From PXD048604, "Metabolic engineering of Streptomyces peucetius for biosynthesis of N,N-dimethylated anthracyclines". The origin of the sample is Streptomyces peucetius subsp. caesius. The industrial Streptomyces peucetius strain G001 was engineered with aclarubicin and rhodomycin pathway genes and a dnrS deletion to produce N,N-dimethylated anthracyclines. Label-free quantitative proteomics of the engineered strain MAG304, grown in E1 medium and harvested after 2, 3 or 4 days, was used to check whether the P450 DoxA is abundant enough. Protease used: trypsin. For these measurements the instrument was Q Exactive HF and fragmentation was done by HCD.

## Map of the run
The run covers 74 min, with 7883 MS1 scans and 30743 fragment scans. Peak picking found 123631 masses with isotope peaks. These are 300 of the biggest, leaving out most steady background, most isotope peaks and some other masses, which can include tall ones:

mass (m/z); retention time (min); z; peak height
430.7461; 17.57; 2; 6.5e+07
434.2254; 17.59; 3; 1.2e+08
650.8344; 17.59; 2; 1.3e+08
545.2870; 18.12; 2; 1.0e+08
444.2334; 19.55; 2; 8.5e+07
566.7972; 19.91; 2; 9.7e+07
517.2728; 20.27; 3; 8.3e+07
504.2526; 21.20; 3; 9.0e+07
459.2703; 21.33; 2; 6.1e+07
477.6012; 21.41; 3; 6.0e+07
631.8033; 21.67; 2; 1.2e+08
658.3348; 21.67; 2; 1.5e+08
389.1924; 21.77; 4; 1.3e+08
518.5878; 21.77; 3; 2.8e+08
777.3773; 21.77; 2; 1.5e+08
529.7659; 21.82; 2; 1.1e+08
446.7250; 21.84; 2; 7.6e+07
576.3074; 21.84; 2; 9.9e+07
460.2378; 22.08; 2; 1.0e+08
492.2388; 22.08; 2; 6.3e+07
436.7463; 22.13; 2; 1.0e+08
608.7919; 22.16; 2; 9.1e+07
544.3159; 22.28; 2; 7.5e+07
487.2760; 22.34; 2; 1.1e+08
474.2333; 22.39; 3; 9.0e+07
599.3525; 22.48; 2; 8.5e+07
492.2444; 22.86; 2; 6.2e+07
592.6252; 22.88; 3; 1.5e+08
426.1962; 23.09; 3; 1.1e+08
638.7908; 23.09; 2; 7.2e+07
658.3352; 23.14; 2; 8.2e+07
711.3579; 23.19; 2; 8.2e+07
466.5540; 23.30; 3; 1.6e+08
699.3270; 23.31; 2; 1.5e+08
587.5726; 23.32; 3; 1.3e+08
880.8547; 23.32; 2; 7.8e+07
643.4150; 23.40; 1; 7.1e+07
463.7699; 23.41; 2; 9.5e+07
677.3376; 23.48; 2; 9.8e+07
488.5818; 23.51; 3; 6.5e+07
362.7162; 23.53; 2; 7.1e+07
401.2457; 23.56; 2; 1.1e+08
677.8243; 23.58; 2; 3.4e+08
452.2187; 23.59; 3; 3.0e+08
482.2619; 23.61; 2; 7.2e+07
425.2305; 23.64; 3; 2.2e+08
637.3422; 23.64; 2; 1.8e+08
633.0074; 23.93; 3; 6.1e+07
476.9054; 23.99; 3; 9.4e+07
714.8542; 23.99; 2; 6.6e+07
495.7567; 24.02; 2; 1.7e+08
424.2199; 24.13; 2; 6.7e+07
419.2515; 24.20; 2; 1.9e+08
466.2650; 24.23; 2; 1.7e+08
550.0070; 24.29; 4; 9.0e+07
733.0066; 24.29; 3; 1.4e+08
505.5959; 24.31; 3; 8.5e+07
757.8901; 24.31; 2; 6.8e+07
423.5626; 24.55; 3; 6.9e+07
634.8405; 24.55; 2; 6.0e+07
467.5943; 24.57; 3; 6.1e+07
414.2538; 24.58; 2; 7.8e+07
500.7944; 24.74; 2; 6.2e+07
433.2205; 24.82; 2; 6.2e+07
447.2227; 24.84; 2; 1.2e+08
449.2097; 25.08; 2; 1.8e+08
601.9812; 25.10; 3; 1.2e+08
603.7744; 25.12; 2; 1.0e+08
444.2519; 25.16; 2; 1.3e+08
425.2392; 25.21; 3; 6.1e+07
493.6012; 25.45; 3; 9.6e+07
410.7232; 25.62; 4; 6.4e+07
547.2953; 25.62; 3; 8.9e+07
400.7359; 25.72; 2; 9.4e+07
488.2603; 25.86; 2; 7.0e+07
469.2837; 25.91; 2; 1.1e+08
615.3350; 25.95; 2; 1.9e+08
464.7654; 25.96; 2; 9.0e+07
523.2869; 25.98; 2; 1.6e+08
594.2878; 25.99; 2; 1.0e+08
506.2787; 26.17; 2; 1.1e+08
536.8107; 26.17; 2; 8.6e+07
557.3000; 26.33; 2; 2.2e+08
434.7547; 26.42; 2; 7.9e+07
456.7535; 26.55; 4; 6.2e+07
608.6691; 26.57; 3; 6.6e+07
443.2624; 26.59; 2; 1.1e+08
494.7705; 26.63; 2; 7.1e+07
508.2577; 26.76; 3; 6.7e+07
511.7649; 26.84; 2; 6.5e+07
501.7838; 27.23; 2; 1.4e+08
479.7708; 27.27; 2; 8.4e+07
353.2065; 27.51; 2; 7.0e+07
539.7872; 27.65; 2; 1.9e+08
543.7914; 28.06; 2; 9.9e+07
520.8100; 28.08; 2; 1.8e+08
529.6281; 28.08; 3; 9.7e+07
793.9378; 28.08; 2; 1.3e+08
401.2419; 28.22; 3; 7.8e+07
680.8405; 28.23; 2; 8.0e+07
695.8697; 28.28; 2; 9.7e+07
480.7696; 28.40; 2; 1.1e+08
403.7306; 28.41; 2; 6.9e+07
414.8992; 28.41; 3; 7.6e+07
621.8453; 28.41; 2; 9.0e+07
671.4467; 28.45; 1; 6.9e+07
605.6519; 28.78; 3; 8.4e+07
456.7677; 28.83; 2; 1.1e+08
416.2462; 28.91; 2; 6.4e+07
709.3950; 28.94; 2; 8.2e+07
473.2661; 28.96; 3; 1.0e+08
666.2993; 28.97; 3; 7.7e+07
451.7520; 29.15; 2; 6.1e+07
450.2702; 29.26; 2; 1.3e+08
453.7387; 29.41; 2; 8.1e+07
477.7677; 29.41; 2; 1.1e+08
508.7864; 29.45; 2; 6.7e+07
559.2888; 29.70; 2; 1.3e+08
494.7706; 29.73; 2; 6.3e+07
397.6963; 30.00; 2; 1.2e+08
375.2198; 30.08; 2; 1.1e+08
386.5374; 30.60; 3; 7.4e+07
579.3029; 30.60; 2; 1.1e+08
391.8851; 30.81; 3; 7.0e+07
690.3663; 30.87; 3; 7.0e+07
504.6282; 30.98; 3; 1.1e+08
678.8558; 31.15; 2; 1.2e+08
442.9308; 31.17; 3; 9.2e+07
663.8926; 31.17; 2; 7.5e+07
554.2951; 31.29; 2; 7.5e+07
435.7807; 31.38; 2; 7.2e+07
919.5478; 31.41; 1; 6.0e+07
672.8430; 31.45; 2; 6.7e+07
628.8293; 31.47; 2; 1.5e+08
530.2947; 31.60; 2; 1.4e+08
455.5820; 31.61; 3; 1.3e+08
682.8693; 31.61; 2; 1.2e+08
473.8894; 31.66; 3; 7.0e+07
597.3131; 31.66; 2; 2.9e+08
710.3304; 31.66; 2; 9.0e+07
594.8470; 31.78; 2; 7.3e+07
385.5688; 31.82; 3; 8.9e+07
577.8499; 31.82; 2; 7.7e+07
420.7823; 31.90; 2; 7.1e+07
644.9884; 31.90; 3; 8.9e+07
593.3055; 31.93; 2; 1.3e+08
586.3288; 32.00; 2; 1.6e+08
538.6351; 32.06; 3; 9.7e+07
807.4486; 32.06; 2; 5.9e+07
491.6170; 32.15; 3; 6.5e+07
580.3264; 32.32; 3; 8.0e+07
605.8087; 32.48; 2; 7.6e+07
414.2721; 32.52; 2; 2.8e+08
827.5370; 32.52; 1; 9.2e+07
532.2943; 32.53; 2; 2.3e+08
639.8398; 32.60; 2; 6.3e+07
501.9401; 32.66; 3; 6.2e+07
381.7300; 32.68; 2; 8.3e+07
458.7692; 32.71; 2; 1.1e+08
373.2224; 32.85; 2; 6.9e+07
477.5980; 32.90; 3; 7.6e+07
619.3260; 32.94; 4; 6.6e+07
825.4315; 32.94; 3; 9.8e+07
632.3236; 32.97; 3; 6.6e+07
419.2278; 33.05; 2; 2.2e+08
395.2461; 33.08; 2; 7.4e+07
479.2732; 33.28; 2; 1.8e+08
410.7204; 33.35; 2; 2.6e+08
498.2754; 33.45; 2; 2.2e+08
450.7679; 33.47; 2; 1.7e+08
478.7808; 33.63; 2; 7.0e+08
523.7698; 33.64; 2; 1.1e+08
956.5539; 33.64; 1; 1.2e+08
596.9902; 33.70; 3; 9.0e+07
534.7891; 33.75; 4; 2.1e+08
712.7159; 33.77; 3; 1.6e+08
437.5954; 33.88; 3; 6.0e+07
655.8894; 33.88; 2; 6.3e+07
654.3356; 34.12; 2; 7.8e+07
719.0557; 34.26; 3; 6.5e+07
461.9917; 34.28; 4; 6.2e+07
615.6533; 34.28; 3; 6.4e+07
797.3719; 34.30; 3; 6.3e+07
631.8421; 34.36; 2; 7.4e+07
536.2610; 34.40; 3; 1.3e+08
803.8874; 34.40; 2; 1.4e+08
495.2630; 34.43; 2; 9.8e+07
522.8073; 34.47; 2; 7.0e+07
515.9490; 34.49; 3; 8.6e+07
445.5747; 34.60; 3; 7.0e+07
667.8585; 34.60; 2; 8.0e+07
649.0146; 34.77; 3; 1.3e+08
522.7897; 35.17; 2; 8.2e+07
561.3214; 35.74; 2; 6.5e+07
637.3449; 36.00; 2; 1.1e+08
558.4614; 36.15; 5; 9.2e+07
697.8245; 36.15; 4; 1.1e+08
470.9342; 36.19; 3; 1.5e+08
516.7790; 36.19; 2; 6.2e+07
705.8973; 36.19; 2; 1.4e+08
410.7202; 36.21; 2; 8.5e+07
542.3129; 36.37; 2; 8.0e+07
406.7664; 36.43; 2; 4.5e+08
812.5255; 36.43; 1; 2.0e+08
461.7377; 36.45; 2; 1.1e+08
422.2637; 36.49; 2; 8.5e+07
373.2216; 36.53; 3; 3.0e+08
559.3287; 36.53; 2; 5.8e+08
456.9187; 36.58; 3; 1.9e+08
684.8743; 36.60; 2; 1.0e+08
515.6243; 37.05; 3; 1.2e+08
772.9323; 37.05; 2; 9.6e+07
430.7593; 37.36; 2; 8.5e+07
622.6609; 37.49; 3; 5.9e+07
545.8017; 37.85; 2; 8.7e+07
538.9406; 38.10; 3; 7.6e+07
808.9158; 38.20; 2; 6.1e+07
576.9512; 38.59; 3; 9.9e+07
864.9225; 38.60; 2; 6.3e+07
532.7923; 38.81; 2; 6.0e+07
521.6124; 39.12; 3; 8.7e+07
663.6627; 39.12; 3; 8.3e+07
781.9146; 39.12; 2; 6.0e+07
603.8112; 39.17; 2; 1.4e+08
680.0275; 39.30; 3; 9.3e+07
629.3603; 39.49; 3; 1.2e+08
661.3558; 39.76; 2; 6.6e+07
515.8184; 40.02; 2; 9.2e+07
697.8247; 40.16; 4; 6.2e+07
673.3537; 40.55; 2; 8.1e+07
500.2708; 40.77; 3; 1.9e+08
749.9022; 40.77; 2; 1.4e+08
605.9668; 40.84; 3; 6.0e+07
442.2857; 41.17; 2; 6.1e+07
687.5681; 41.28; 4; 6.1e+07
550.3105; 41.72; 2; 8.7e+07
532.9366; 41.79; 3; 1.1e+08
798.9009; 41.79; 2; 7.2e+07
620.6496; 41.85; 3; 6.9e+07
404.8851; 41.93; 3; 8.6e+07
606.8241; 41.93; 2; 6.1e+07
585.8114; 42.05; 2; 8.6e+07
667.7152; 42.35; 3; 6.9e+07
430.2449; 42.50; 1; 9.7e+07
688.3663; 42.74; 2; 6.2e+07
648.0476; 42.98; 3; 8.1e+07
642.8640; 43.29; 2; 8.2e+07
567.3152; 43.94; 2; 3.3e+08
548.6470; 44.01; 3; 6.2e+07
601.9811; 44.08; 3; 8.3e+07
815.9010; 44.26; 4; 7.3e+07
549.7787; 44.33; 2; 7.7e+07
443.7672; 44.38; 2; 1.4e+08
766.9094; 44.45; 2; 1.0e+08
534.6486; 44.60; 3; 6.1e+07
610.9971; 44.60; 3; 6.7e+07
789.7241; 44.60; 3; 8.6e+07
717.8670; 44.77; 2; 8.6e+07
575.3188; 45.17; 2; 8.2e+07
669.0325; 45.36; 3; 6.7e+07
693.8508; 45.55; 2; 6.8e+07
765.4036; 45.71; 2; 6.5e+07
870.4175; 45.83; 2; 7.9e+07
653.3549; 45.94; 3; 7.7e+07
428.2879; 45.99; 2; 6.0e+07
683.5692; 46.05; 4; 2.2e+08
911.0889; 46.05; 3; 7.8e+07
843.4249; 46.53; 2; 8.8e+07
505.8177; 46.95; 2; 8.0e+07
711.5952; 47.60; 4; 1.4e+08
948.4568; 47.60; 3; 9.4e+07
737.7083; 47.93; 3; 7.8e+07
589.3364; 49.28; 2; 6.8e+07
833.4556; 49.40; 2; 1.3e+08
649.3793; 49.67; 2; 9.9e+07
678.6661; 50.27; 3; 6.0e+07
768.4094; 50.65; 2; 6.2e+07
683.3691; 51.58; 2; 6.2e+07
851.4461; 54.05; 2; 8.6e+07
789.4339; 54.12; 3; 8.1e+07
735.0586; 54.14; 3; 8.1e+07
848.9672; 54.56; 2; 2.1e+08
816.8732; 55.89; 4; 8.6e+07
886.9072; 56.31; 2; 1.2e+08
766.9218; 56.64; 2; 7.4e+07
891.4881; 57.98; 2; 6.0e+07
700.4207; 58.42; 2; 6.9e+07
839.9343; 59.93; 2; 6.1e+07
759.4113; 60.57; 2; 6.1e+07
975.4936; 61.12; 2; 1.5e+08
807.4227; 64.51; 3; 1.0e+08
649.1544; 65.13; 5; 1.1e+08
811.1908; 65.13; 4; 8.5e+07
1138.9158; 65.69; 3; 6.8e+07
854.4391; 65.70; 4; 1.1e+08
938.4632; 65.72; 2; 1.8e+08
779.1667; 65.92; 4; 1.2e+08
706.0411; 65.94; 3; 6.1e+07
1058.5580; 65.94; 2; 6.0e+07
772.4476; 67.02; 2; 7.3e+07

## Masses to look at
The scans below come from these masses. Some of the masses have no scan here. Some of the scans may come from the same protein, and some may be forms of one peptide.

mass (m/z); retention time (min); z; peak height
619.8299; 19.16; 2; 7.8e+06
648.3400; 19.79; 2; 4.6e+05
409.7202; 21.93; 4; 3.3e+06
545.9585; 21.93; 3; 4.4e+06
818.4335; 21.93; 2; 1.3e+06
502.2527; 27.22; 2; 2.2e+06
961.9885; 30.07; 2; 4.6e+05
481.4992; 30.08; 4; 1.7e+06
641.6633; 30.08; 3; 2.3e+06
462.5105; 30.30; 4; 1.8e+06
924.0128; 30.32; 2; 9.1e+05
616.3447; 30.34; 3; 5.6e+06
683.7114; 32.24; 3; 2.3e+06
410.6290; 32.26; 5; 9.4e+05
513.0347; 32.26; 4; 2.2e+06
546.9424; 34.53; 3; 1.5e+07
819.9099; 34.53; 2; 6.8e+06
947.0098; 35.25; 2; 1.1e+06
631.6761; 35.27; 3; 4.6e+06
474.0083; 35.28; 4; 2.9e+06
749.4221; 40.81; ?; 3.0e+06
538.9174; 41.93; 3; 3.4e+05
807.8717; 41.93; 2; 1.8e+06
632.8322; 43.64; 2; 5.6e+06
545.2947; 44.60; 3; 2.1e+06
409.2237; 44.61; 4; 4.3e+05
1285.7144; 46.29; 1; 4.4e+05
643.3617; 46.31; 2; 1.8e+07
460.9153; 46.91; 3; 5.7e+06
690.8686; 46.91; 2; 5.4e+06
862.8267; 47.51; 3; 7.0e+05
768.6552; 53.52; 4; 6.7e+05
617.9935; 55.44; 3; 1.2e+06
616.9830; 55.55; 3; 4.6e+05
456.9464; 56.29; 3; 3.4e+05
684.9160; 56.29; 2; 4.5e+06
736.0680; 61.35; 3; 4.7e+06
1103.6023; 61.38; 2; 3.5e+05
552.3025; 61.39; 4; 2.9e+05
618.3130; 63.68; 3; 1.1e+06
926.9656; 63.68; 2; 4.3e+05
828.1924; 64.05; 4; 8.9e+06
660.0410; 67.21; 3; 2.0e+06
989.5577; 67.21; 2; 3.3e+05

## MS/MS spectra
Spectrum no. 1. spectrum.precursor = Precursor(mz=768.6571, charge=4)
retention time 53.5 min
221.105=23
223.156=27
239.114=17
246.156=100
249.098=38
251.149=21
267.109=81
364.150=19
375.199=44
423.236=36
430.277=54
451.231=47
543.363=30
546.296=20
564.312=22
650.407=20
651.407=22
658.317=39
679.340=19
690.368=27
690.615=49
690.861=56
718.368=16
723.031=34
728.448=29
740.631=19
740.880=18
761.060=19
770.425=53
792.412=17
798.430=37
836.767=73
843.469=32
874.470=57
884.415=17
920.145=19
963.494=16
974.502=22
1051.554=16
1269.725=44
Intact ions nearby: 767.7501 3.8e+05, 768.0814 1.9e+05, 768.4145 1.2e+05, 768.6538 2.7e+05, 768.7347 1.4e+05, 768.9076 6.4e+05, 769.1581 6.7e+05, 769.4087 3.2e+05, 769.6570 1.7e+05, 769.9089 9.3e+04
Sequences that fit:
1. LAEHIDLIWQTDELRVVRPEPADEAR, 90%
Source protein: Phosphoenolpyruvate carboxylase (ppc, A0ABY6I6E5)
Peak labels: [(246.156, "y2"), (375.199, "y3"), (658.317, "y6"), (884.415, "y8"), (723.031, "y18^3"), (798.430, "y20^3"), (836.767, "y21^3"), (874.470, "y22^3"), (920.145, "y23^3"), (690.368, "y23^4"), (451.231, "b4"), (564.312, "b5"), (679.340, "b6"), (792.412, "b7"), (546.296, "b9^2"), (718.368, "b12^2"), (423.236, "a4"), (223.156, "HI-CO internal"), (239.114, "EH-CO internal"), (249.098, "EH-H2O internal"), (251.149, "HI internal"), (267.109, "EH internal"), (690.615, "y23^4 iso1"), (690.861, "y23^4 iso2")]

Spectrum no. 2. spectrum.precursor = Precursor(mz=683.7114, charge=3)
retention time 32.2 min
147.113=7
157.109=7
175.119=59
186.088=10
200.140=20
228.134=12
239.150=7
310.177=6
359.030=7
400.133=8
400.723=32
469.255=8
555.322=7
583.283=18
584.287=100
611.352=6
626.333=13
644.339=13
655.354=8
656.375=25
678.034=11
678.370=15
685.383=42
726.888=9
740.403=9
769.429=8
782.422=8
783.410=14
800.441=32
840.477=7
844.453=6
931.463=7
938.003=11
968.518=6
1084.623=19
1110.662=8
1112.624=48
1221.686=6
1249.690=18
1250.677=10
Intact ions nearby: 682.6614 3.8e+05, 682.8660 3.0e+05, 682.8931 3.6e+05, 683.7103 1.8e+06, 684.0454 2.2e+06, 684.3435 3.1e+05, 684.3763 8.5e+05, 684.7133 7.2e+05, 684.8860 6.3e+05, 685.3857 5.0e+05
Sequences that fit:
1. NLNVRPVFTAHPTEAARR, 90%
Source protein: Phosphoenolpyruvate carboxylase (ppc, A0ABY6I6E5)
Peak labels: [(175.119, "y1"), (800.441, "y7"), (400.723, "y7^2"), (469.255, "y8^2"), (678.370, "y12^2"), (726.888, "y13^2"), (228.134, "b2"), (1112.624, "b10"), (1249.690, "b11"), (938.003, "b17^2"), (157.109, "y1-H2O"), (685.383, "y6-H2O"), (782.422, "y7-H2O"), (783.410, "y7-NH3"), (200.140, "a2"), (1084.623, "a10"), (1221.686, "a11"), (678.034, "p-NH3^3")]

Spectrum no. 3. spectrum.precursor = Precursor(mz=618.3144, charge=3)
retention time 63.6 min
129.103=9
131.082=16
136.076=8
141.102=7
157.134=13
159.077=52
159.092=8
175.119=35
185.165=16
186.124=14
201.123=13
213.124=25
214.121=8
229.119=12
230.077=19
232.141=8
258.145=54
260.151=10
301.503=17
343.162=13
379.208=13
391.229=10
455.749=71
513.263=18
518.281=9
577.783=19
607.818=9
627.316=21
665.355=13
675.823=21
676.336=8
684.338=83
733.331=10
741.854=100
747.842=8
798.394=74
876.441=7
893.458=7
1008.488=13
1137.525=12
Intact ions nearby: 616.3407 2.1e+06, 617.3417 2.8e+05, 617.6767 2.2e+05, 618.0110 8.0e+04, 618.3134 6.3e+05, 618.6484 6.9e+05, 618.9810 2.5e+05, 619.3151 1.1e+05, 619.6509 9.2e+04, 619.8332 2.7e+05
Sequences that fit:
1. TGVLDNVEDEVFRFGR, 99%
Peak labels: [(175.119, "y1"), (232.141, "y2"), (379.208, "y3"), (391.229, "y6^2"), (455.749, "y7^2"), (513.263, "y8^2"), (577.783, "y9^2"), (627.316, "y10^2"), (684.338, "y11^2"), (741.854, "y12^2"), (798.394, "y13^2"), (876.441, "y15^2"), (159.077, "b2"), (258.145, "b3"), (518.281, "y4-NH3"), (665.355, "y5-NH3"), (893.458, "y7-NH3"), (1008.488, "y8-NH3"), (1137.525, "y9-NH3"), (675.823, "y11-NH3^2"), (131.082, "a2"), (186.124, "NV-CO internal"), (201.123, "LD-CO internal"), (214.121, "NV internal"), (229.119, "LD internal"), (230.077, "DN internal"), (343.162, "LDN internal")]

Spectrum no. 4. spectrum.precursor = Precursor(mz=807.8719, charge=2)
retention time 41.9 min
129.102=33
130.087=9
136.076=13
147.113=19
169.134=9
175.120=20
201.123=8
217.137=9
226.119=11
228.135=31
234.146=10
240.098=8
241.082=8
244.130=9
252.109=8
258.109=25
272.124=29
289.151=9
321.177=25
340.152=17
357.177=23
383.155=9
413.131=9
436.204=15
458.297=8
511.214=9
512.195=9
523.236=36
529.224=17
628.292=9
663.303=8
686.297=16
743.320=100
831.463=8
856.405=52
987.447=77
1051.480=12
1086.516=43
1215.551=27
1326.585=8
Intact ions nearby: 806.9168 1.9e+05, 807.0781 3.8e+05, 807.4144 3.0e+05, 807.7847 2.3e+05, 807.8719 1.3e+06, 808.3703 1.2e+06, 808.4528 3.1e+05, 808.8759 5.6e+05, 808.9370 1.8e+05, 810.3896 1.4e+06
Sequences that fit:
1. GDVQEVMLGYSDSSK, 99%
Source protein: Phosphoenolpyruvate carboxylase (ppc, A0ABY6I6E5)
Peak labels: [(147.113, "y1"), (234.146, "y2"), (321.177, "y3"), (436.204, "y4"), (523.236, "y5"), (686.297, "y6"), (743.320, "y7"), (856.405, "y8"), (987.447, "y9"), (1086.516, "y10"), (1215.551, "y11"), (272.124, "b3"), (529.224, "b5"), (628.292, "b6"), (129.102, "y1-H2O"), (130.087, "y1-NH3"), (1326.585, "y12-NH3"), (663.303, "y12-H2O^2"), (383.155, "b4-NH3"), (511.214, "b5-H2O"), (512.195, "b5-NH3"), (244.130, "a3"), (228.135, "VQ internal"), (240.098, "QE-H2O internal"), (258.109, "QE internal"), (357.177, "VQE internal"), (136.076, "Y immonium")]

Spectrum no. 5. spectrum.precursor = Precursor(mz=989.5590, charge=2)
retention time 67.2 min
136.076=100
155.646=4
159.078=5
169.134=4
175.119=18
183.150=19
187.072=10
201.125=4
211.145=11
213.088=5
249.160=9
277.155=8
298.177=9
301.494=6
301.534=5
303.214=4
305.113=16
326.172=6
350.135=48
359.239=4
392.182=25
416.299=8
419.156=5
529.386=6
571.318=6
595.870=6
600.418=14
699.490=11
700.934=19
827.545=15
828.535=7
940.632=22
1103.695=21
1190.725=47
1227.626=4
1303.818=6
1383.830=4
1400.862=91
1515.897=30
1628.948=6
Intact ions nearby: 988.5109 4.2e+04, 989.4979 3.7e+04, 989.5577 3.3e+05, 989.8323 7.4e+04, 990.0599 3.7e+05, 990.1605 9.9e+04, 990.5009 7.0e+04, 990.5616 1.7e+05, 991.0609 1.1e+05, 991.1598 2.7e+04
Sequences that fit:
1. DAYLDPISYLQVALLKR, 99%
Source protein: Phosphoenolpyruvate carboxylase (ppc, A0ABY6I6E5)
Peak labels: [(175.119, "y1"), (303.214, "y2"), (416.299, "y3"), (529.386, "y4"), (600.418, "y5"), (699.490, "y6"), (827.545, "y7"), (940.632, "y8"), (1103.695, "y9"), (1190.725, "y10"), (595.870, "y10^2"), (1303.818, "y11"), (1400.862, "y12"), (700.934, "y12^2"), (1515.897, "y13"), (187.072, "b2"), (350.135, "b3"), (1383.830, "y12-NH3"), (159.078, "a2"), (183.150, "PI-CO internal"), (201.125, "IS internal"), (211.145, "PI internal"), (213.088, "DP internal"), (249.160, "YL-CO internal"), (277.155, "YL internal"), (298.177, "PIS internal"), (326.172, "LDP internal"), (392.182, "YLD internal"), (136.076, "Y immonium")]

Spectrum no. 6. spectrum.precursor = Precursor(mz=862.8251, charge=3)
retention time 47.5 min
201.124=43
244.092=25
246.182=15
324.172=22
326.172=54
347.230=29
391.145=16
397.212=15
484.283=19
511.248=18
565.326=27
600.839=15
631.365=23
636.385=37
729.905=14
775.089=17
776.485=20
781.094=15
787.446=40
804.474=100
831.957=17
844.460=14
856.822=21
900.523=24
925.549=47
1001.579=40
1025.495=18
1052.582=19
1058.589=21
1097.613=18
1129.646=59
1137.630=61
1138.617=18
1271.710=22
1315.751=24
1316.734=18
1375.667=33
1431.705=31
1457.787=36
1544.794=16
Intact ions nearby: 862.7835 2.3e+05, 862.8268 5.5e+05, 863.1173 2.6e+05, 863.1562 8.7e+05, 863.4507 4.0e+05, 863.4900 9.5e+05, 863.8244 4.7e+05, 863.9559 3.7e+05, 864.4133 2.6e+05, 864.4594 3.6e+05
Sequences that fit:
1. RPLAPTPAPLDAAGEKTLGVFHTVK, 99%
Source protein: Phosphoenolpyruvate carboxylase (ppc, A0ABY6I6E5)
Peak labels: [(246.182, "y2"), (347.230, "y3"), (484.283, "y4"), (631.365, "y5"), (787.446, "y7"), (900.523, "y8"), (1001.579, "y9"), (1315.751, "y12"), (636.385, "b6"), (804.474, "b8"), (1129.646, "b11"), (565.326, "b11^2"), (600.839, "b12^2"), (1271.710, "b13"), (1457.787, "b15"), (776.485, "a8"), (856.822, "p-H2O^3"), (201.124, "TV internal"), (326.172, "PLD internal"), (397.212, "APLD internal")]

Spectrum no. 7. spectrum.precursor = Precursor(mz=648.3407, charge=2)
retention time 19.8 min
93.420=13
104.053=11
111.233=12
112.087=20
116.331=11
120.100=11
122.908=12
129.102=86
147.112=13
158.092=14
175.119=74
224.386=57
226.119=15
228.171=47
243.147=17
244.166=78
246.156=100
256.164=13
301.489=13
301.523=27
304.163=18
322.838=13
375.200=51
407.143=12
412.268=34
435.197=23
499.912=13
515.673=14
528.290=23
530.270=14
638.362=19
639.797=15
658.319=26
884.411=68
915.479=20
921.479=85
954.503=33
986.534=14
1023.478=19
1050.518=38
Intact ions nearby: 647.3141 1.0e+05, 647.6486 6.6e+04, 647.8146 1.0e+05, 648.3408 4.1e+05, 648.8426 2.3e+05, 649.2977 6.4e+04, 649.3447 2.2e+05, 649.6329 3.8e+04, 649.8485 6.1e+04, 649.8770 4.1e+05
Against scan 1, the neutral mass is about 1775.93 Da lighter. The peaks in common include that scan's y2, y3, y6 and y8.
Sequences that fit:
1. (cam)-VVRPEPADEAR, 70%
2. anything else, 30%
Source protein: Phosphoenolpyruvate carboxylase (ppc, A0ABY6I6E5), if the peptide is right
Peak labels: [(175.119, "y1"), (246.156, "y2"), (375.200, "y3"), (658.319, "y6"), (884.411, "y8"), (256.164, "b2"), (412.268, "b3"), (638.362, "b5"), (921.479, "b8"), (1050.518, "b9"), (158.092, "y1-NH3"), (1023.478, "y9-NH3"), (129.102, "a1"), (228.171, "a2"), (112.087, "R-NH3 immonium")]

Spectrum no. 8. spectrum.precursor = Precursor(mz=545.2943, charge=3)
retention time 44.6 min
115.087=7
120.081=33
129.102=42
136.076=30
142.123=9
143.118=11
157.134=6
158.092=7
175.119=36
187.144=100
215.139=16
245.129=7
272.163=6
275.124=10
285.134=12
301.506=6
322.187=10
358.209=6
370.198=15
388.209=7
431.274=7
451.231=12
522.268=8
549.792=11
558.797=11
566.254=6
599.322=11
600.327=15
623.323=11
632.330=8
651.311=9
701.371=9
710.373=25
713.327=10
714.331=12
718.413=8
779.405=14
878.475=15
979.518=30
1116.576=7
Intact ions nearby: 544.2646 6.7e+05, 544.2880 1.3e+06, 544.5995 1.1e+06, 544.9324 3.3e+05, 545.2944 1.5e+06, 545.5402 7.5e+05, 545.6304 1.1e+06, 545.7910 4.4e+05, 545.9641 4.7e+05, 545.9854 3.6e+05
Sequences that fit:
1. TLGVFHTVKEAFER, 99%
Source protein: Phosphoenolpyruvate carboxylase (ppc, A0ABY6I6E5)
Peak labels: [(175.119, "y1"), (451.231, "y3"), (522.268, "y4"), (651.311, "y5"), (779.405, "y6"), (878.475, "y7"), (979.518, "y8"), (1116.576, "y9"), (558.797, "y9^2"), (632.330, "y10^2"), (710.373, "y12^2"), (215.139, "b2"), (272.163, "b3"), (158.092, "y1-NH3"), (549.792, "y9-H2O^2"), (623.323, "y10-H2O^2"), (701.371, "y12-H2O^2"), (187.144, "a2"), (285.134, "FH internal"), (120.081, "F immonium")]

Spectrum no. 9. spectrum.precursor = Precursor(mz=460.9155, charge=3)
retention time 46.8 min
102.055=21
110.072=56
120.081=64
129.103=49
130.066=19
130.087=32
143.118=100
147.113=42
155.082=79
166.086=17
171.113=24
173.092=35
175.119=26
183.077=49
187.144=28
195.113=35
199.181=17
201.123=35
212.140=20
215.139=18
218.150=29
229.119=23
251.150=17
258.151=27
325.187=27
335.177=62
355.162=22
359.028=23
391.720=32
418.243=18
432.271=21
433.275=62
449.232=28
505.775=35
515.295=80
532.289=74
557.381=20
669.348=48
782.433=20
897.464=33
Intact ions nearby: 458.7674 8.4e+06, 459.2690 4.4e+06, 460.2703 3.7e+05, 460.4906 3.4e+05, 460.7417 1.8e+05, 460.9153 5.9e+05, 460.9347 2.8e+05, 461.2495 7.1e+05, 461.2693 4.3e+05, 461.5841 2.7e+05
Sequences that fit:
1. EAGLIDLHAGWAK, 50%
2. EAGLLDLHAGWAK, 50%
The sequence fits with Ile and with Leu.
Source protein: Phosphoenolpyruvate carboxylase (ppc, A0ABY6I6E5)
Peak labels, assuming the first: [(147.113, "y1"), (218.150, "y2"), (532.289, "y5"), (669.348, "y6"), (335.177, "y6^2"), (782.433, "y7"), (391.720, "y7^2"), (897.464, "y8"), (449.232, "y8^2"), (505.775, "y9^2"), (129.103, "y1-H2O"), (130.087, "y1-NH3"), (201.123, "y2-NH3"), (183.077, "b2-H2O"), (102.055, "a1"), (173.092, "a2"), (143.118, "GL-CO internal"), (171.113, "GL internal"), (229.119, "ID internal"), (251.150, "LH internal"), (110.072, "H immonium")]

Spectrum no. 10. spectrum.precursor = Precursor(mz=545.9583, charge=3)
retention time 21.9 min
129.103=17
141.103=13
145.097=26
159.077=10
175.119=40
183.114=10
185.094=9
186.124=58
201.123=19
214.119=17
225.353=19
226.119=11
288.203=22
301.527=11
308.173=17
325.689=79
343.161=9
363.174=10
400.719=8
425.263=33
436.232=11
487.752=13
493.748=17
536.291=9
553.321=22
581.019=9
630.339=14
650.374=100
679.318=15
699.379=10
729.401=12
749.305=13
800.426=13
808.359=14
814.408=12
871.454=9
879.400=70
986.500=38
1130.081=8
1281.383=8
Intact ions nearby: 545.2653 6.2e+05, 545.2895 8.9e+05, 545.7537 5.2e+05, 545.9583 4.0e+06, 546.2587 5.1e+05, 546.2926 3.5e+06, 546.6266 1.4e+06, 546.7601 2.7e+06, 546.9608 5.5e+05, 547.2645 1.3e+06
Sequences that fit:
1. TADRLKDADPQHLR, 99%
Source protein: Phosphoenolpyruvate carboxylase (ppc, A0ABY6I6E5)
Peak labels: [(175.119, "y1"), (288.203, "y2"), (425.263, "y3"), (553.321, "y4"), (650.374, "y5"), (325.689, "y5^2"), (800.426, "b7"), (400.719, "b7^2"), (871.454, "b8"), (436.232, "b8^2"), (986.500, "b9"), (493.748, "b9^2"), (536.291, "y4-NH3"), (145.097, "a2"), (226.119, "PQ internal")]

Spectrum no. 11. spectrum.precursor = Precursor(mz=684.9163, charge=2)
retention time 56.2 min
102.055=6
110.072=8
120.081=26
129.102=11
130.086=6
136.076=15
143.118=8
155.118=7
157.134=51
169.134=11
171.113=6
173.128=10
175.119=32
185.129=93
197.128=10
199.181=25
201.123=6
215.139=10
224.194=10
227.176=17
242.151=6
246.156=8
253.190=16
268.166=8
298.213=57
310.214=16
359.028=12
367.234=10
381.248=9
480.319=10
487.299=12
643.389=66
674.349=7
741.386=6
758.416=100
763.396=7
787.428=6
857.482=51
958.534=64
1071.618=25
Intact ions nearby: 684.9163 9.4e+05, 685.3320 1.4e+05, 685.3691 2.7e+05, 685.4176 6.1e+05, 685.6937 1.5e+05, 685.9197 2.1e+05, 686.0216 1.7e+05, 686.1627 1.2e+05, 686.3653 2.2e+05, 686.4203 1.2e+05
Sequences that fit:
1. ALLLTVN(deam)GVAAGLR, 99%
Source protein: Phosphoenolpyruvate carboxylase (ppc, A0ABY6I6E5)
Peak labels: [(175.119, "y1"), (487.299, "y5"), (643.389, "y7"), (758.416, "y8"), (857.482, "y9"), (958.534, "y10"), (1071.618, "y11"), (185.129, "b2"), (298.213, "b3"), (741.386, "y8-NH3"), (157.134, "a2"), (143.118, "VA-CO internal"), (171.113, "VA internal"), (173.128, "TV-CO internal"), (197.128, "LT-H2O internal"), (199.181, "LL-CO internal"), (201.123, "TV internal"), (215.139, "LT internal"), (227.176, "LL internal"), (242.151, "VAA internal")]

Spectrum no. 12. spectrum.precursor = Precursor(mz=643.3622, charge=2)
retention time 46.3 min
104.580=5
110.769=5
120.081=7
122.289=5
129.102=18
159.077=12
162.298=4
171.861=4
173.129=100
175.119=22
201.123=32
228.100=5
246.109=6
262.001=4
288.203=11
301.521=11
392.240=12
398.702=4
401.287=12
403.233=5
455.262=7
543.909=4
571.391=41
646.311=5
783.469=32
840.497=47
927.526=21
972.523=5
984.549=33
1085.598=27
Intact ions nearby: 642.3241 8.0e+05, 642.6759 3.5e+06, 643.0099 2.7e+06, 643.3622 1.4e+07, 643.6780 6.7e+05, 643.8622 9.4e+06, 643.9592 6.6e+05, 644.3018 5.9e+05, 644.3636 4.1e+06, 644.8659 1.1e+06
Sequences that fit:
1. SLTGSGPDGLILR, 99%
Peak labels: [(175.119, "y1"), (288.203, "y2"), (401.287, "y3"), (571.391, "y5"), (783.469, "y7"), (392.240, "y7^2"), (840.497, "y8"), (927.526, "y9"), (984.549, "y10"), (1085.598, "y11"), (201.123, "b2"), (455.262, "y9-H2O^2"), (173.129, "a2"), (159.077, "TG internal"), (228.100, "TGS-H2O internal"), (246.109, "TGS internal")]

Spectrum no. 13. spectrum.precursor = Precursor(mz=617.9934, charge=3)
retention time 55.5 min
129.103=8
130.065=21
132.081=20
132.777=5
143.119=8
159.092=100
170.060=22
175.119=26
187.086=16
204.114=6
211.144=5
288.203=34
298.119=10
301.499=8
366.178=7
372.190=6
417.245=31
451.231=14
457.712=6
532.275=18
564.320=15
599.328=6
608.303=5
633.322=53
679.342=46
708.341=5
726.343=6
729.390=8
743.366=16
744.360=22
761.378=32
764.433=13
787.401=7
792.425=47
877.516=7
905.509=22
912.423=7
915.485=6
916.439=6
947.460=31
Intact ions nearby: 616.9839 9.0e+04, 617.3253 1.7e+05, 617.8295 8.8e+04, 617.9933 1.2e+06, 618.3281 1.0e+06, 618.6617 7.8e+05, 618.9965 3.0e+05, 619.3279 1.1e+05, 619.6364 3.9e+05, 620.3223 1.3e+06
Compared with scan 1, this peptide measures about 1219.64 Da lighter. Recurring here: scan 1's b4, b5, b6 and b7.
Sequences that fit:
1. LAEHIDLIWQTDELR, 99%
Source protein: Phosphoenolpyruvate carboxylase (ppc, A0ABY6I6E5)
Peak labels: [(175.119, "y1"), (288.203, "y2"), (417.245, "y3"), (532.275, "y4"), (633.322, "y5"), (761.378, "y6"), (947.460, "y7"), (451.231, "b4"), (564.320, "b5"), (679.342, "b6"), (792.425, "b7"), (905.509, "b8"), (743.366, "y6-H2O"), (744.360, "y6-NH3"), (372.190, "y6-H2O^2"), (764.433, "a7"), (877.516, "a8"), (366.178, "HID internal"), (159.092, "W immonium")]

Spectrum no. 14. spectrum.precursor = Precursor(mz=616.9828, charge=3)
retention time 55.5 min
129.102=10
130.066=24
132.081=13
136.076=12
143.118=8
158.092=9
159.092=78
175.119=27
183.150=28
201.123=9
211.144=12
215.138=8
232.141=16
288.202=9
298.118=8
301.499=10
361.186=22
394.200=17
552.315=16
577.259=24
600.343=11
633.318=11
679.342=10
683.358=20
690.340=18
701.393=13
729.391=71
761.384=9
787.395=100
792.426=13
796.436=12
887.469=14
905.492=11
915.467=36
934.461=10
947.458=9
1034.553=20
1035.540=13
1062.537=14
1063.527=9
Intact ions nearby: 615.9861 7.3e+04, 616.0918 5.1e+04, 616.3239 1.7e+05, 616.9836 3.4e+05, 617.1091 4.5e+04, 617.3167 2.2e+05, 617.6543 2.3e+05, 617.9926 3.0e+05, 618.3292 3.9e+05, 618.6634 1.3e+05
Sequences that fit:
1. RTGATLEWFPLTDEGR, 99%
Peak labels: [(175.119, "y1"), (232.141, "y2"), (361.186, "y3"), (577.259, "y5"), (690.340, "y6"), (787.395, "y7"), (394.200, "y7^2"), (934.461, "y8"), (158.092, "b3^2"), (600.343, "b6"), (729.391, "b7"), (915.467, "b8"), (1062.537, "b9"), (701.393, "a7"), (887.469, "a8"), (183.150, "PL-CO internal"), (211.144, "PL internal"), (215.138, "TL internal"), (159.092, "W immonium")]

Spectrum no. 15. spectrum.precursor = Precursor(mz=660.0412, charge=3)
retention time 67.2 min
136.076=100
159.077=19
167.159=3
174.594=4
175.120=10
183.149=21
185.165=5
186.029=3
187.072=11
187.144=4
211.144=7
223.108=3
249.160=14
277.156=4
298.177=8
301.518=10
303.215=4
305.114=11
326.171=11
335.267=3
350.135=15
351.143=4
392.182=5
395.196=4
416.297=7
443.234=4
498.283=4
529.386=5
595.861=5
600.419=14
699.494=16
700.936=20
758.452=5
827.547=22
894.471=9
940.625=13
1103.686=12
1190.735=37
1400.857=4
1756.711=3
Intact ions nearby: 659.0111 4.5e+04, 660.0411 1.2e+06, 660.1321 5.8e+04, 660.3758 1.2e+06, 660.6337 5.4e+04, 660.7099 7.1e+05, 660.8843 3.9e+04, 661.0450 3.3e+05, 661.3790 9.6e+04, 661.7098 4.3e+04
Same neutral mass as scan 5, at another charge and at about the same time. Shared peaks include that scan's y6, y7, y8, y9, y10, y10^2, y12 and y12^2.
Sequences that fit:
1. DAYLDPISYLQVALLKR, 99%
Source protein: Phosphoenolpyruvate carboxylase (ppc, A0ABY6I6E5)
Peak labels: [(175.120, "y1"), (303.215, "y2"), (416.297, "y3"), (529.386, "y4"), (600.419, "y5"), (699.494, "y6"), (827.547, "y7"), (940.625, "y8"), (1103.686, "y9"), (1190.735, "y10"), (595.861, "y10^2"), (1400.857, "y12"), (700.936, "y12^2"), (758.452, "y13^2"), (187.072, "b2"), (350.135, "b3"), (159.077, "a2"), (183.149, "PI-CO internal"), (211.144, "PI internal"), (249.160, "YL-CO internal"), (277.156, "YL internal"), (298.177, "PIS internal"), (326.171, "LDP internal"), (392.182, "YLD internal"), (136.076, "Y immonium")]

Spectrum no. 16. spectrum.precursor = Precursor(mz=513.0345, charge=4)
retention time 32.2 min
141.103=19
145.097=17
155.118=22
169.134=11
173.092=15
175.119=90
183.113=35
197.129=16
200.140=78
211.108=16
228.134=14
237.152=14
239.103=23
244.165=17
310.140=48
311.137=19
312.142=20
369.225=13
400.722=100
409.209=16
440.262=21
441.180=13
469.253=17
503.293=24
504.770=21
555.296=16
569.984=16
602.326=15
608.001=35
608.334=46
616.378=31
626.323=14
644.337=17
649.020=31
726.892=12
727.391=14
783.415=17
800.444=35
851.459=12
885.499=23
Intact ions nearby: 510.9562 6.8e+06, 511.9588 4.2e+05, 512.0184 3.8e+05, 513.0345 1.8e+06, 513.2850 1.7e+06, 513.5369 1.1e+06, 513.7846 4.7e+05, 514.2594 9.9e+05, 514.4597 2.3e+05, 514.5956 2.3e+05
The same neutral mass as scan 2, at another charge and at about the same time. The peaks in common include scan 2's b2, y1, y7, y7^2, y8^2 and y13^2.
Sequences that fit:
1. NLNVRPVFTAHPTEAARR, 99%
Source protein: Phosphoenolpyruvate carboxylase (ppc, A0ABY6I6E5)
Peak labels: [(175.119, "y1"), (237.152, "y4^2"), (800.444, "y7"), (400.722, "y7^2"), (469.253, "y8^2"), (504.770, "y9^2"), (555.296, "y10^2"), (726.892, "y13^2"), (569.984, "y15^3"), (608.001, "y16^3"), (228.134, "b2"), (783.415, "y7-NH3"), (211.108, "b2-NH3"), (200.140, "a2"), (145.097, "TA-CO internal"), (169.134, "PV-CO internal"), (173.092, "TA internal"), (197.129, "PV internal"), (626.323, "PTEAAR internal"), (608.334, "y16^3 iso1"), (727.391, "y13^2 iso1")]

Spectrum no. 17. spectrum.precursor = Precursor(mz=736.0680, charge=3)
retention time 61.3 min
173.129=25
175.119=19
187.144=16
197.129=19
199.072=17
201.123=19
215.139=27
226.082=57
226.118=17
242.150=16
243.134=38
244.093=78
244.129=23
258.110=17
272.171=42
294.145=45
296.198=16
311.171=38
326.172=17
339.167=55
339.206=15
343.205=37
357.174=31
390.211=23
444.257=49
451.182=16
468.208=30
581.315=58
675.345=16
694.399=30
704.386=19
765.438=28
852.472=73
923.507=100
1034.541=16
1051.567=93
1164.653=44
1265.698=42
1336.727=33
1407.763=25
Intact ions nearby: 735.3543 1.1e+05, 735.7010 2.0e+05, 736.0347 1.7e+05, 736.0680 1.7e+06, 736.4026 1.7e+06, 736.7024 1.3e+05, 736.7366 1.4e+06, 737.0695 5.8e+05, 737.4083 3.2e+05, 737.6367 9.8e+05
Sequences that fit:
1. ENLELTVAATLQASALHTAPR, 99%
Source protein: Phosphoenolpyruvate carboxylase (ppc, A0ABY6I6E5)
Peak labels: [(175.119, "y1"), (272.171, "y2"), (343.205, "y3"), (444.257, "y4"), (581.315, "y5"), (694.399, "y6"), (765.438, "y7"), (852.472, "y8"), (923.507, "y9"), (1051.567, "y10"), (1164.653, "y11"), (1265.698, "y12"), (1336.727, "y13"), (1407.763, "y14"), (704.386, "y14^2"), (244.093, "b2"), (357.174, "b3"), (1034.541, "y10-NH3"), (226.082, "b2-H2O"), (339.167, "b3-H2O"), (468.208, "b4-H2O"), (173.129, "TV-CO internal"), (187.144, "LT-CO internal"), (197.129, "LT-H2O internal"), (201.123, "TV internal"), (215.139, "LT internal"), (226.118, "AAT-H2O internal"), (242.150, "LQ internal"), (243.134, "LE internal"), (244.129, "AAT internal")]

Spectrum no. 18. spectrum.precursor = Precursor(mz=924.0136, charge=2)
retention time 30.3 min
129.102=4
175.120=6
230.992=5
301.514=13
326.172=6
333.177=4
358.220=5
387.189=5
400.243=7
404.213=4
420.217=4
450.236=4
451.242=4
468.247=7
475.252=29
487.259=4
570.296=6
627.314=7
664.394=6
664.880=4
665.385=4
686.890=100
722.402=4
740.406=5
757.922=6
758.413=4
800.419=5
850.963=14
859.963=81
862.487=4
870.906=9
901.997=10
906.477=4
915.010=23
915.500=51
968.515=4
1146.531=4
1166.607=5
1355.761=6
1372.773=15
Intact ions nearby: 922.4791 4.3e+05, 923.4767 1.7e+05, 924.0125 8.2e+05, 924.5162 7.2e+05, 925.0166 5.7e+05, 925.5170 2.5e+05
Sequences that fit:
1. SRRPLAPTPAPLDAAGEK, 90%
Source protein: Phosphoenolpyruvate carboxylase (ppc, A0ABY6I6E5)
Peak labels: [(333.177, "y3"), (404.213, "y4"), (475.252, "y5"), (800.419, "y8"), (968.515, "y10"), (1166.607, "y12"), (400.243, "b3"), (1372.773, "b13"), (686.890, "b13^2"), (722.402, "b14^2"), (757.922, "b15^2"), (850.963, "b17^2"), (129.102, "y1-H2O"), (387.189, "y4-NH3"), (664.394, "b6-NH3"), (862.487, "b8-NH3"), (1355.761, "b13-NH3"), (915.010, "p-H2O^2"), (915.500, "p-NH3^2"), (326.172, "PLD internal"), (468.247, "PLDAA internal")]

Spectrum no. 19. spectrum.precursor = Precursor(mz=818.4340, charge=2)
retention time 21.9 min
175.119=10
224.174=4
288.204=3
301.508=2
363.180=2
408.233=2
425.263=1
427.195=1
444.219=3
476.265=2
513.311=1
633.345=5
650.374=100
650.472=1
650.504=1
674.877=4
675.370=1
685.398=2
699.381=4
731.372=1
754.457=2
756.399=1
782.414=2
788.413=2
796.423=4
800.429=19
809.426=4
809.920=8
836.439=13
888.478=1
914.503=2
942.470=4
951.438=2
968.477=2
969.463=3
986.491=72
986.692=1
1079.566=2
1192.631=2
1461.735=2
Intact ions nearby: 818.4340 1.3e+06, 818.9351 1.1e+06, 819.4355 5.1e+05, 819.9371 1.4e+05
The same neutral mass as scan 10, in a different charge state and at about the same time. Recurring here: that scan's b7, b9, y1, y2, y3 and y5.
Sequences that fit:
1. TADRLKDADPQHLR, 99%
Source protein: Phosphoenolpyruvate carboxylase (ppc, A0ABY6I6E5)
Peak labels: [(175.119, "y1"), (288.204, "y2"), (425.263, "y3"), (650.374, "y5"), (836.439, "y7"), (1079.566, "y9"), (1192.631, "y10"), (674.877, "y11^2"), (444.219, "b4"), (685.398, "b6"), (800.429, "b7"), (986.491, "b9"), (1461.735, "b13"), (731.372, "b13^2"), (408.233, "y3-NH3"), (633.345, "y5-NH3"), (427.195, "b4-NH3"), (782.414, "b7-H2O"), (968.477, "b9-H2O"), (969.463, "b9-NH3"), (809.426, "p-H2O^2"), (809.920, "p-NH3^2"), (363.180, "PQH internal"), (476.265, "PQHL internal"), (513.311, "DRLK internal")]

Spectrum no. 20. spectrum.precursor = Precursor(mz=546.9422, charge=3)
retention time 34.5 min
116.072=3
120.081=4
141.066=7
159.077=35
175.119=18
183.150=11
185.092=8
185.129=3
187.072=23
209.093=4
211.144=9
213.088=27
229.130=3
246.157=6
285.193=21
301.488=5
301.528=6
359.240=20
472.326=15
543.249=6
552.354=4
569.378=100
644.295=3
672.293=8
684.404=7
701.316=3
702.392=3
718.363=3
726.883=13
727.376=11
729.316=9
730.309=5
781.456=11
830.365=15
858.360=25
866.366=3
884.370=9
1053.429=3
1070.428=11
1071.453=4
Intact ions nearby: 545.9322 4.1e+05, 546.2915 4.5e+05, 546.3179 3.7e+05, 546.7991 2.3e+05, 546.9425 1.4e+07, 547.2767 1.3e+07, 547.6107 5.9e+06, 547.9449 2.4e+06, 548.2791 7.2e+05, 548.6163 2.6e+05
Sequences that fit:
1. DAAERGEEPDPLLAR, 99%
Source protein: Phosphoenolpyruvate carboxylase (ppc, A0ABY6I6E5)
Peak labels: [(175.119, "y1"), (246.157, "y2"), (359.240, "y3"), (472.326, "y4"), (569.378, "y5"), (285.193, "y5^2"), (684.404, "y6"), (781.456, "y7"), (726.883, "y13^2"), (187.072, "b2"), (543.249, "b5"), (729.316, "b7"), (858.360, "b8"), (1070.428, "b10"), (229.130, "y2-NH3"), (552.354, "y5-NH3"), (718.363, "y13-NH3^2"), (159.077, "a2"), (830.365, "a8"), (183.150, "PL-CO internal"), (185.092, "PD-CO internal"), (185.129, "LA internal"), (211.144, "PL internal"), (213.088, "PD internal")]

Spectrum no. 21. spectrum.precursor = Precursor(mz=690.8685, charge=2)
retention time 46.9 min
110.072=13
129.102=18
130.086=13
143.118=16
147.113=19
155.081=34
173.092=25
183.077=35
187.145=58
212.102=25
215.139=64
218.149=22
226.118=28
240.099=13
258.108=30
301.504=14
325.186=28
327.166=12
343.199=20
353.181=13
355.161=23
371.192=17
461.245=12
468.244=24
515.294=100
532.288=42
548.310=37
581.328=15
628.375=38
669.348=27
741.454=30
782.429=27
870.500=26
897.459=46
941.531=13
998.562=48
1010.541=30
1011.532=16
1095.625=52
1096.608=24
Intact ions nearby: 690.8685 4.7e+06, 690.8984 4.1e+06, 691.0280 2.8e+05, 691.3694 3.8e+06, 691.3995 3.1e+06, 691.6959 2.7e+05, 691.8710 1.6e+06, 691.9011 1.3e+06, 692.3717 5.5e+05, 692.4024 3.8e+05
Sequences that fit:
1. EAGLIDLHAGWAK, 50%
2. EAGLLDLHAGWAK, 50%
The sequence fits with Ile and with Leu.
Source protein: Phosphoenolpyruvate carboxylase (ppc, A0ABY6I6E5)
Peak labels, assuming the first: [(147.113, "y1"), (218.149, "y2"), (532.288, "y5"), (669.348, "y6"), (782.429, "y7"), (897.459, "y8"), (1010.541, "y9"), (258.108, "b3"), (371.192, "b4"), (129.102, "y1-H2O"), (130.086, "y1-NH3"), (183.077, "b2-H2O"), (240.099, "b3-H2O"), (353.181, "b4-H2O"), (173.092, "a2"), (343.199, "a4"), (110.072, "H immonium")]
Likely co-fragmented peptide: TLAPGAELLPAATR, charge 2, m/z 690.90; its peaks: b2 215.139, y5 515.294, y6 628.375, y8 870.500, y10 998.562

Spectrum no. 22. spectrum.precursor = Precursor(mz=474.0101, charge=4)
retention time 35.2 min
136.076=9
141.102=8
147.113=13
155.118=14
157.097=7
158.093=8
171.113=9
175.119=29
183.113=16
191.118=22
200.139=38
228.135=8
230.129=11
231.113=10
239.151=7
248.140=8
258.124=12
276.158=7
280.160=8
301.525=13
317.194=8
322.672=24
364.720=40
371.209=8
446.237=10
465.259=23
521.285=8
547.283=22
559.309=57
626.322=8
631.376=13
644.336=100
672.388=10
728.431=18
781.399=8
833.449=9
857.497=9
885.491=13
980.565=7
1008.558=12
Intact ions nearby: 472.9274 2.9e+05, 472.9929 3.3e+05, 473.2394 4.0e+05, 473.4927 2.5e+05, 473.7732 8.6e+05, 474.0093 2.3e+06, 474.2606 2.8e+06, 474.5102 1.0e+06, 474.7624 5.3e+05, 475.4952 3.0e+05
Relative to scan 16, the neutral mass is about 156.10 Da lighter. Shared peaks include that scan's b2 and y1. Moved by the same mass, divided by the ion's charge: scan 16's y7 to 644.336 (y6 here), y7^2 to 322.672 (y6^2 here).
Sequences that fit:
1. NLNVRPVFTAHPTEAAR, 90%
Source protein: Phosphoenolpyruvate carboxylase (ppc, A0ABY6I6E5)
Peak labels: [(175.119, "y1"), (317.194, "y3"), (446.237, "y4"), (547.283, "y5"), (644.336, "y6"), (322.672, "y6^2"), (781.399, "y7"), (833.449, "y15^2"), (228.135, "b2"), (158.093, "y1-NH3"), (626.322, "y6-H2O"), (200.139, "a2")]

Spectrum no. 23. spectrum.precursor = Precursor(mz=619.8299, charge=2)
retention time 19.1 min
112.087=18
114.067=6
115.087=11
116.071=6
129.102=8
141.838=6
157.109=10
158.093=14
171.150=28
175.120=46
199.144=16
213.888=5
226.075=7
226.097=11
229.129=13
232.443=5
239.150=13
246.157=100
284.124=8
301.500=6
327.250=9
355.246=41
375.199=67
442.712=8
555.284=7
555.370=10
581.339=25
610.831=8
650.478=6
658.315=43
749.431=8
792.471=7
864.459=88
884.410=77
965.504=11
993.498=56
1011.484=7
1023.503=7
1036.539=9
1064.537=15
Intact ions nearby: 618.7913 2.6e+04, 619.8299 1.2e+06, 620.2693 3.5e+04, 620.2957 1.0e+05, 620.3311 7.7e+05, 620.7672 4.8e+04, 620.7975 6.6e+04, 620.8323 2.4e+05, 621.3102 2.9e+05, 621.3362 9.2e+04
Against scan 1, this peptide measures about 1832.95 Da lighter. Shared peaks include scan 1's y2, y3, y6 and y8.
Sequences that fit:
1. VVRPEPADEAR, 99%
Source protein: Phosphoenolpyruvate carboxylase (ppc, A0ABY6I6E5)
Peak labels: [(175.120, "y1"), (246.157, "y2"), (375.199, "y3"), (658.315, "y6"), (884.410, "y8"), (442.712, "y8^2"), (199.144, "b2"), (355.246, "b3"), (581.339, "b5"), (749.431, "b7"), (864.459, "b8"), (993.498, "b9"), (1064.537, "b10"), (157.109, "y1-H2O"), (158.093, "y1-NH3"), (229.129, "y2-NH3"), (171.150, "a2"), (327.250, "a3"), (965.504, "a9"), (1036.539, "a10"), (610.831, "p-H2O^2"), (284.124, "PAD internal"), (112.087, "R-NH3 immonium")]

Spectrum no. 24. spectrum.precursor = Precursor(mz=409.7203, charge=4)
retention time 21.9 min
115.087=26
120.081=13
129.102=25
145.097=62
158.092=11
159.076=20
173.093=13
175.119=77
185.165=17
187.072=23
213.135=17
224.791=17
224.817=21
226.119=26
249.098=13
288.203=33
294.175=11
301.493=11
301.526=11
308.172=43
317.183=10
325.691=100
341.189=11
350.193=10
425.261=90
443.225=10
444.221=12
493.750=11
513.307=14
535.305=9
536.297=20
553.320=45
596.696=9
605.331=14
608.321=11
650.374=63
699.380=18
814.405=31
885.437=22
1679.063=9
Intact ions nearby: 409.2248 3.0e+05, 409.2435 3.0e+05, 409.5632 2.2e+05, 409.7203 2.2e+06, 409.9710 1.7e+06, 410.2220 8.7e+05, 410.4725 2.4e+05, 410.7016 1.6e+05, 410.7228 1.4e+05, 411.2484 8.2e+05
Same neutral mass as scan 10, in a different charge state and at about the same time. The peaks in common include that scan's b9^2, y1, y2, y3, y4, y5 and y5^2.
Sequences that fit:
1. TADRLKDADPQHLR, 99%
Source protein: Phosphoenolpyruvate carboxylase (ppc, A0ABY6I6E5)
Peak labels: [(175.119, "y1"), (288.203, "y2"), (425.261, "y3"), (213.135, "y3^2"), (553.320, "y4"), (650.374, "y5"), (325.691, "y5^2"), (173.093, "b2"), (444.221, "b4"), (493.750, "b9^2"), (158.092, "y1-NH3"), (536.297, "y4-NH3"), (145.097, "a2"), (159.076, "AD-CO internal"), (187.072, "AD internal"), (226.119, "PQ internal")]

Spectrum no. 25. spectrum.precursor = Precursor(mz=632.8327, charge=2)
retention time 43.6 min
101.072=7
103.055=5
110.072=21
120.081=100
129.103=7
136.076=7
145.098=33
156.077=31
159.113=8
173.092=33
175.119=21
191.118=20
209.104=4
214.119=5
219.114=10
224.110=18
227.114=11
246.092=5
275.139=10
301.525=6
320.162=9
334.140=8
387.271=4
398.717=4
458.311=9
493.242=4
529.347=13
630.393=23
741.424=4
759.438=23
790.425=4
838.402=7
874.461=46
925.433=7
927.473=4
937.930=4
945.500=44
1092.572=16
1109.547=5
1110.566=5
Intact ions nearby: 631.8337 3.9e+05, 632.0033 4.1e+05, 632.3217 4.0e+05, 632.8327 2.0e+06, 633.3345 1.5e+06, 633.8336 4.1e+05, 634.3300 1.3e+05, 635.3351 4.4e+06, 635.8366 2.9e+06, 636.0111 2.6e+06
Sequences that fit:
1. TAFADETAALVR, 99%
Peak labels: [(175.119, "y1"), (387.271, "y3"), (458.311, "y4"), (529.347, "y5"), (630.393, "y6"), (759.438, "y7"), (874.461, "y8"), (945.500, "y9"), (1092.572, "y10"), (173.092, "b2"), (320.162, "b3"), (741.424, "y7-H2O"), (145.098, "a2"), (191.118, "AF-CO internal"), (219.114, "AF internal"), (334.140, "FAD internal"), (120.081, "F immonium")]

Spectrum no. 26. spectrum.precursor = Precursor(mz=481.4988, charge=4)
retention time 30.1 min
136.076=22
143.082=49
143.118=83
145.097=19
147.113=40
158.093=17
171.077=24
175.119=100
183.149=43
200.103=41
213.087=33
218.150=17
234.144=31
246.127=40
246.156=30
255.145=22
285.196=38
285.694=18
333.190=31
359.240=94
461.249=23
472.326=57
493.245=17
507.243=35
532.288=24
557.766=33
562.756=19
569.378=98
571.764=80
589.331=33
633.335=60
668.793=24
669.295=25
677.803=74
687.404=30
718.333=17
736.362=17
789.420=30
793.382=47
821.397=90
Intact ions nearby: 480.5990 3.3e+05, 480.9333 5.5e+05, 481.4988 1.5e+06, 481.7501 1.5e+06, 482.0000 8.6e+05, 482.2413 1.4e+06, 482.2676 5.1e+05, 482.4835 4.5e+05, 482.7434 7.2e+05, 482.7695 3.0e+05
Compared with scan 20, the neutral mass is about 284.16 Da heavier. The peaks in common include that scan's y1, y2, y3, y4, y5 and y5^2.
Sequences that fit:
1. QRDAAERGEEPDPLLAR, 99%
Source protein: Phosphoenolpyruvate carboxylase (ppc, A0ABY6I6E5)
Peak labels: [(175.119, "y1"), (246.156, "y2"), (359.240, "y3"), (472.326, "y4"), (569.378, "y5"), (285.196, "y5^2"), (507.243, "b9^2"), (571.764, "b10^2"), (677.803, "b12^2"), (158.093, "y1-NH3"), (562.756, "b10-H2O^2"), (668.793, "b12-H2O^2"), (669.295, "b12-NH3^2"), (143.082, "AA internal"), (213.087, "PD internal")]

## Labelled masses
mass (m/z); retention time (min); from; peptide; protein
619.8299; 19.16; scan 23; VVRPEPADEAR; ppc
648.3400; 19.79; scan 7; (cam)-VVRPEPADEAR (uncertain); ppc, if the peptide is right
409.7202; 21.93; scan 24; TADRLKDADPQHLR; ppc
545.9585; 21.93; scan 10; TADRLKDADPQHLR; ppc
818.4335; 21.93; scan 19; TADRLKDADPQHLR; ppc
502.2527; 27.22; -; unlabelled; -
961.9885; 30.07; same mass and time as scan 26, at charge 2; QRDAAERGEEPDPLLAR; ppc
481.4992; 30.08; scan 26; QRDAAERGEEPDPLLAR; ppc
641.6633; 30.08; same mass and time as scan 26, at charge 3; QRDAAERGEEPDPLLAR; ppc
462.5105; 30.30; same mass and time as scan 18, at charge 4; SRRPLAPTPAPLDAAGEK; ppc
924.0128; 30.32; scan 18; SRRPLAPTPAPLDAAGEK; ppc
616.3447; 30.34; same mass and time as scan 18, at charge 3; SRRPLAPTPAPLDAAGEK; ppc
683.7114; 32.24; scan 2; NLNVRPVFTAHPTEAARR; ppc
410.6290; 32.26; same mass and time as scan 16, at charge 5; NLNVRPVFTAHPTEAARR; ppc
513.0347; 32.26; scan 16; NLNVRPVFTAHPTEAARR; ppc
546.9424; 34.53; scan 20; DAAERGEEPDPLLAR; ppc
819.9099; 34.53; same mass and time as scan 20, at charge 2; DAAERGEEPDPLLAR; ppc
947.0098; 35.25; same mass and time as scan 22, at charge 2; NLNVRPVFTAHPTEAAR; ppc
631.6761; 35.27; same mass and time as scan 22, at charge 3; NLNVRPVFTAHPTEAAR; ppc
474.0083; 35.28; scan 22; NLNVRPVFTAHPTEAAR; ppc
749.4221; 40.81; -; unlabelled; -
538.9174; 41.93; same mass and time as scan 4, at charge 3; GDVQEVMLGYSDSSK; ppc
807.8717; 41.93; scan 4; GDVQEVMLGYSDSSK; ppc
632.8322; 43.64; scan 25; TAFADETAALVR; -
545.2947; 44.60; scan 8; TLGVFHTVKEAFER; ppc
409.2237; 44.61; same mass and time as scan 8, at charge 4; TLGVFHTVKEAFER; ppc
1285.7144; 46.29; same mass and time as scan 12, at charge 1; SLTGSGPDGLILR; -
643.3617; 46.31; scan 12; SLTGSGPDGLILR; -
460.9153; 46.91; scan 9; EAGLIDLHAGWAK (I or L uncertain); ppc
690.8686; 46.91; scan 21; EAGLIDLHAGWAK (I or L uncertain); ppc
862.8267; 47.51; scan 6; RPLAPTPAPLDAAGEKTLGVFHTVK; ppc
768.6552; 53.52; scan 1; LAEHIDLIWQTDELRVVRPEPADEAR; ppc
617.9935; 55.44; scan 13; LAEHIDLIWQTDELR; ppc
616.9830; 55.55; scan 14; RTGATLEWFPLTDEGR; -
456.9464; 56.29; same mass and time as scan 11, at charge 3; ALLLTVN(deam)GVAAGLR; ppc
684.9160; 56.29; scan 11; ALLLTVN(deam)GVAAGLR; ppc
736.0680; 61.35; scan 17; ENLELTVAATLQASALHTAPR; ppc
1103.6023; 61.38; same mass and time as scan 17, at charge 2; ENLELTVAATLQASALHTAPR; ppc
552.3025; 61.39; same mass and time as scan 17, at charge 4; ENLELTVAATLQASALHTAPR; ppc
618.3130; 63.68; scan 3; TGVLDNVEDEVFRFGR; -
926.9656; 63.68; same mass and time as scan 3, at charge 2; TGVLDNVEDEVFRFGR; -
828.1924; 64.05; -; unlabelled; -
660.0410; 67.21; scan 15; DAYLDPISYLQVALLKR; ppc
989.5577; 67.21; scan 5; DAYLDPISYLQVALLKR; ppc

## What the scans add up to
- Scans 1, 2, 4, 5, 6, 8, 9, 10, 11, 13, 15, 16, 17, 18, 19, 20, 21, 22, 23, 24 and 26: 16 peptides of Phosphoenolpyruvate carboxylase (ppc, A0ABY6I6E5). These scans cover residues 107-120, 125-142, 171-196, 444-475, 504-516, 553-567, 650-670 and 859-906 of its 909 residues. Scan 7 may belong here too.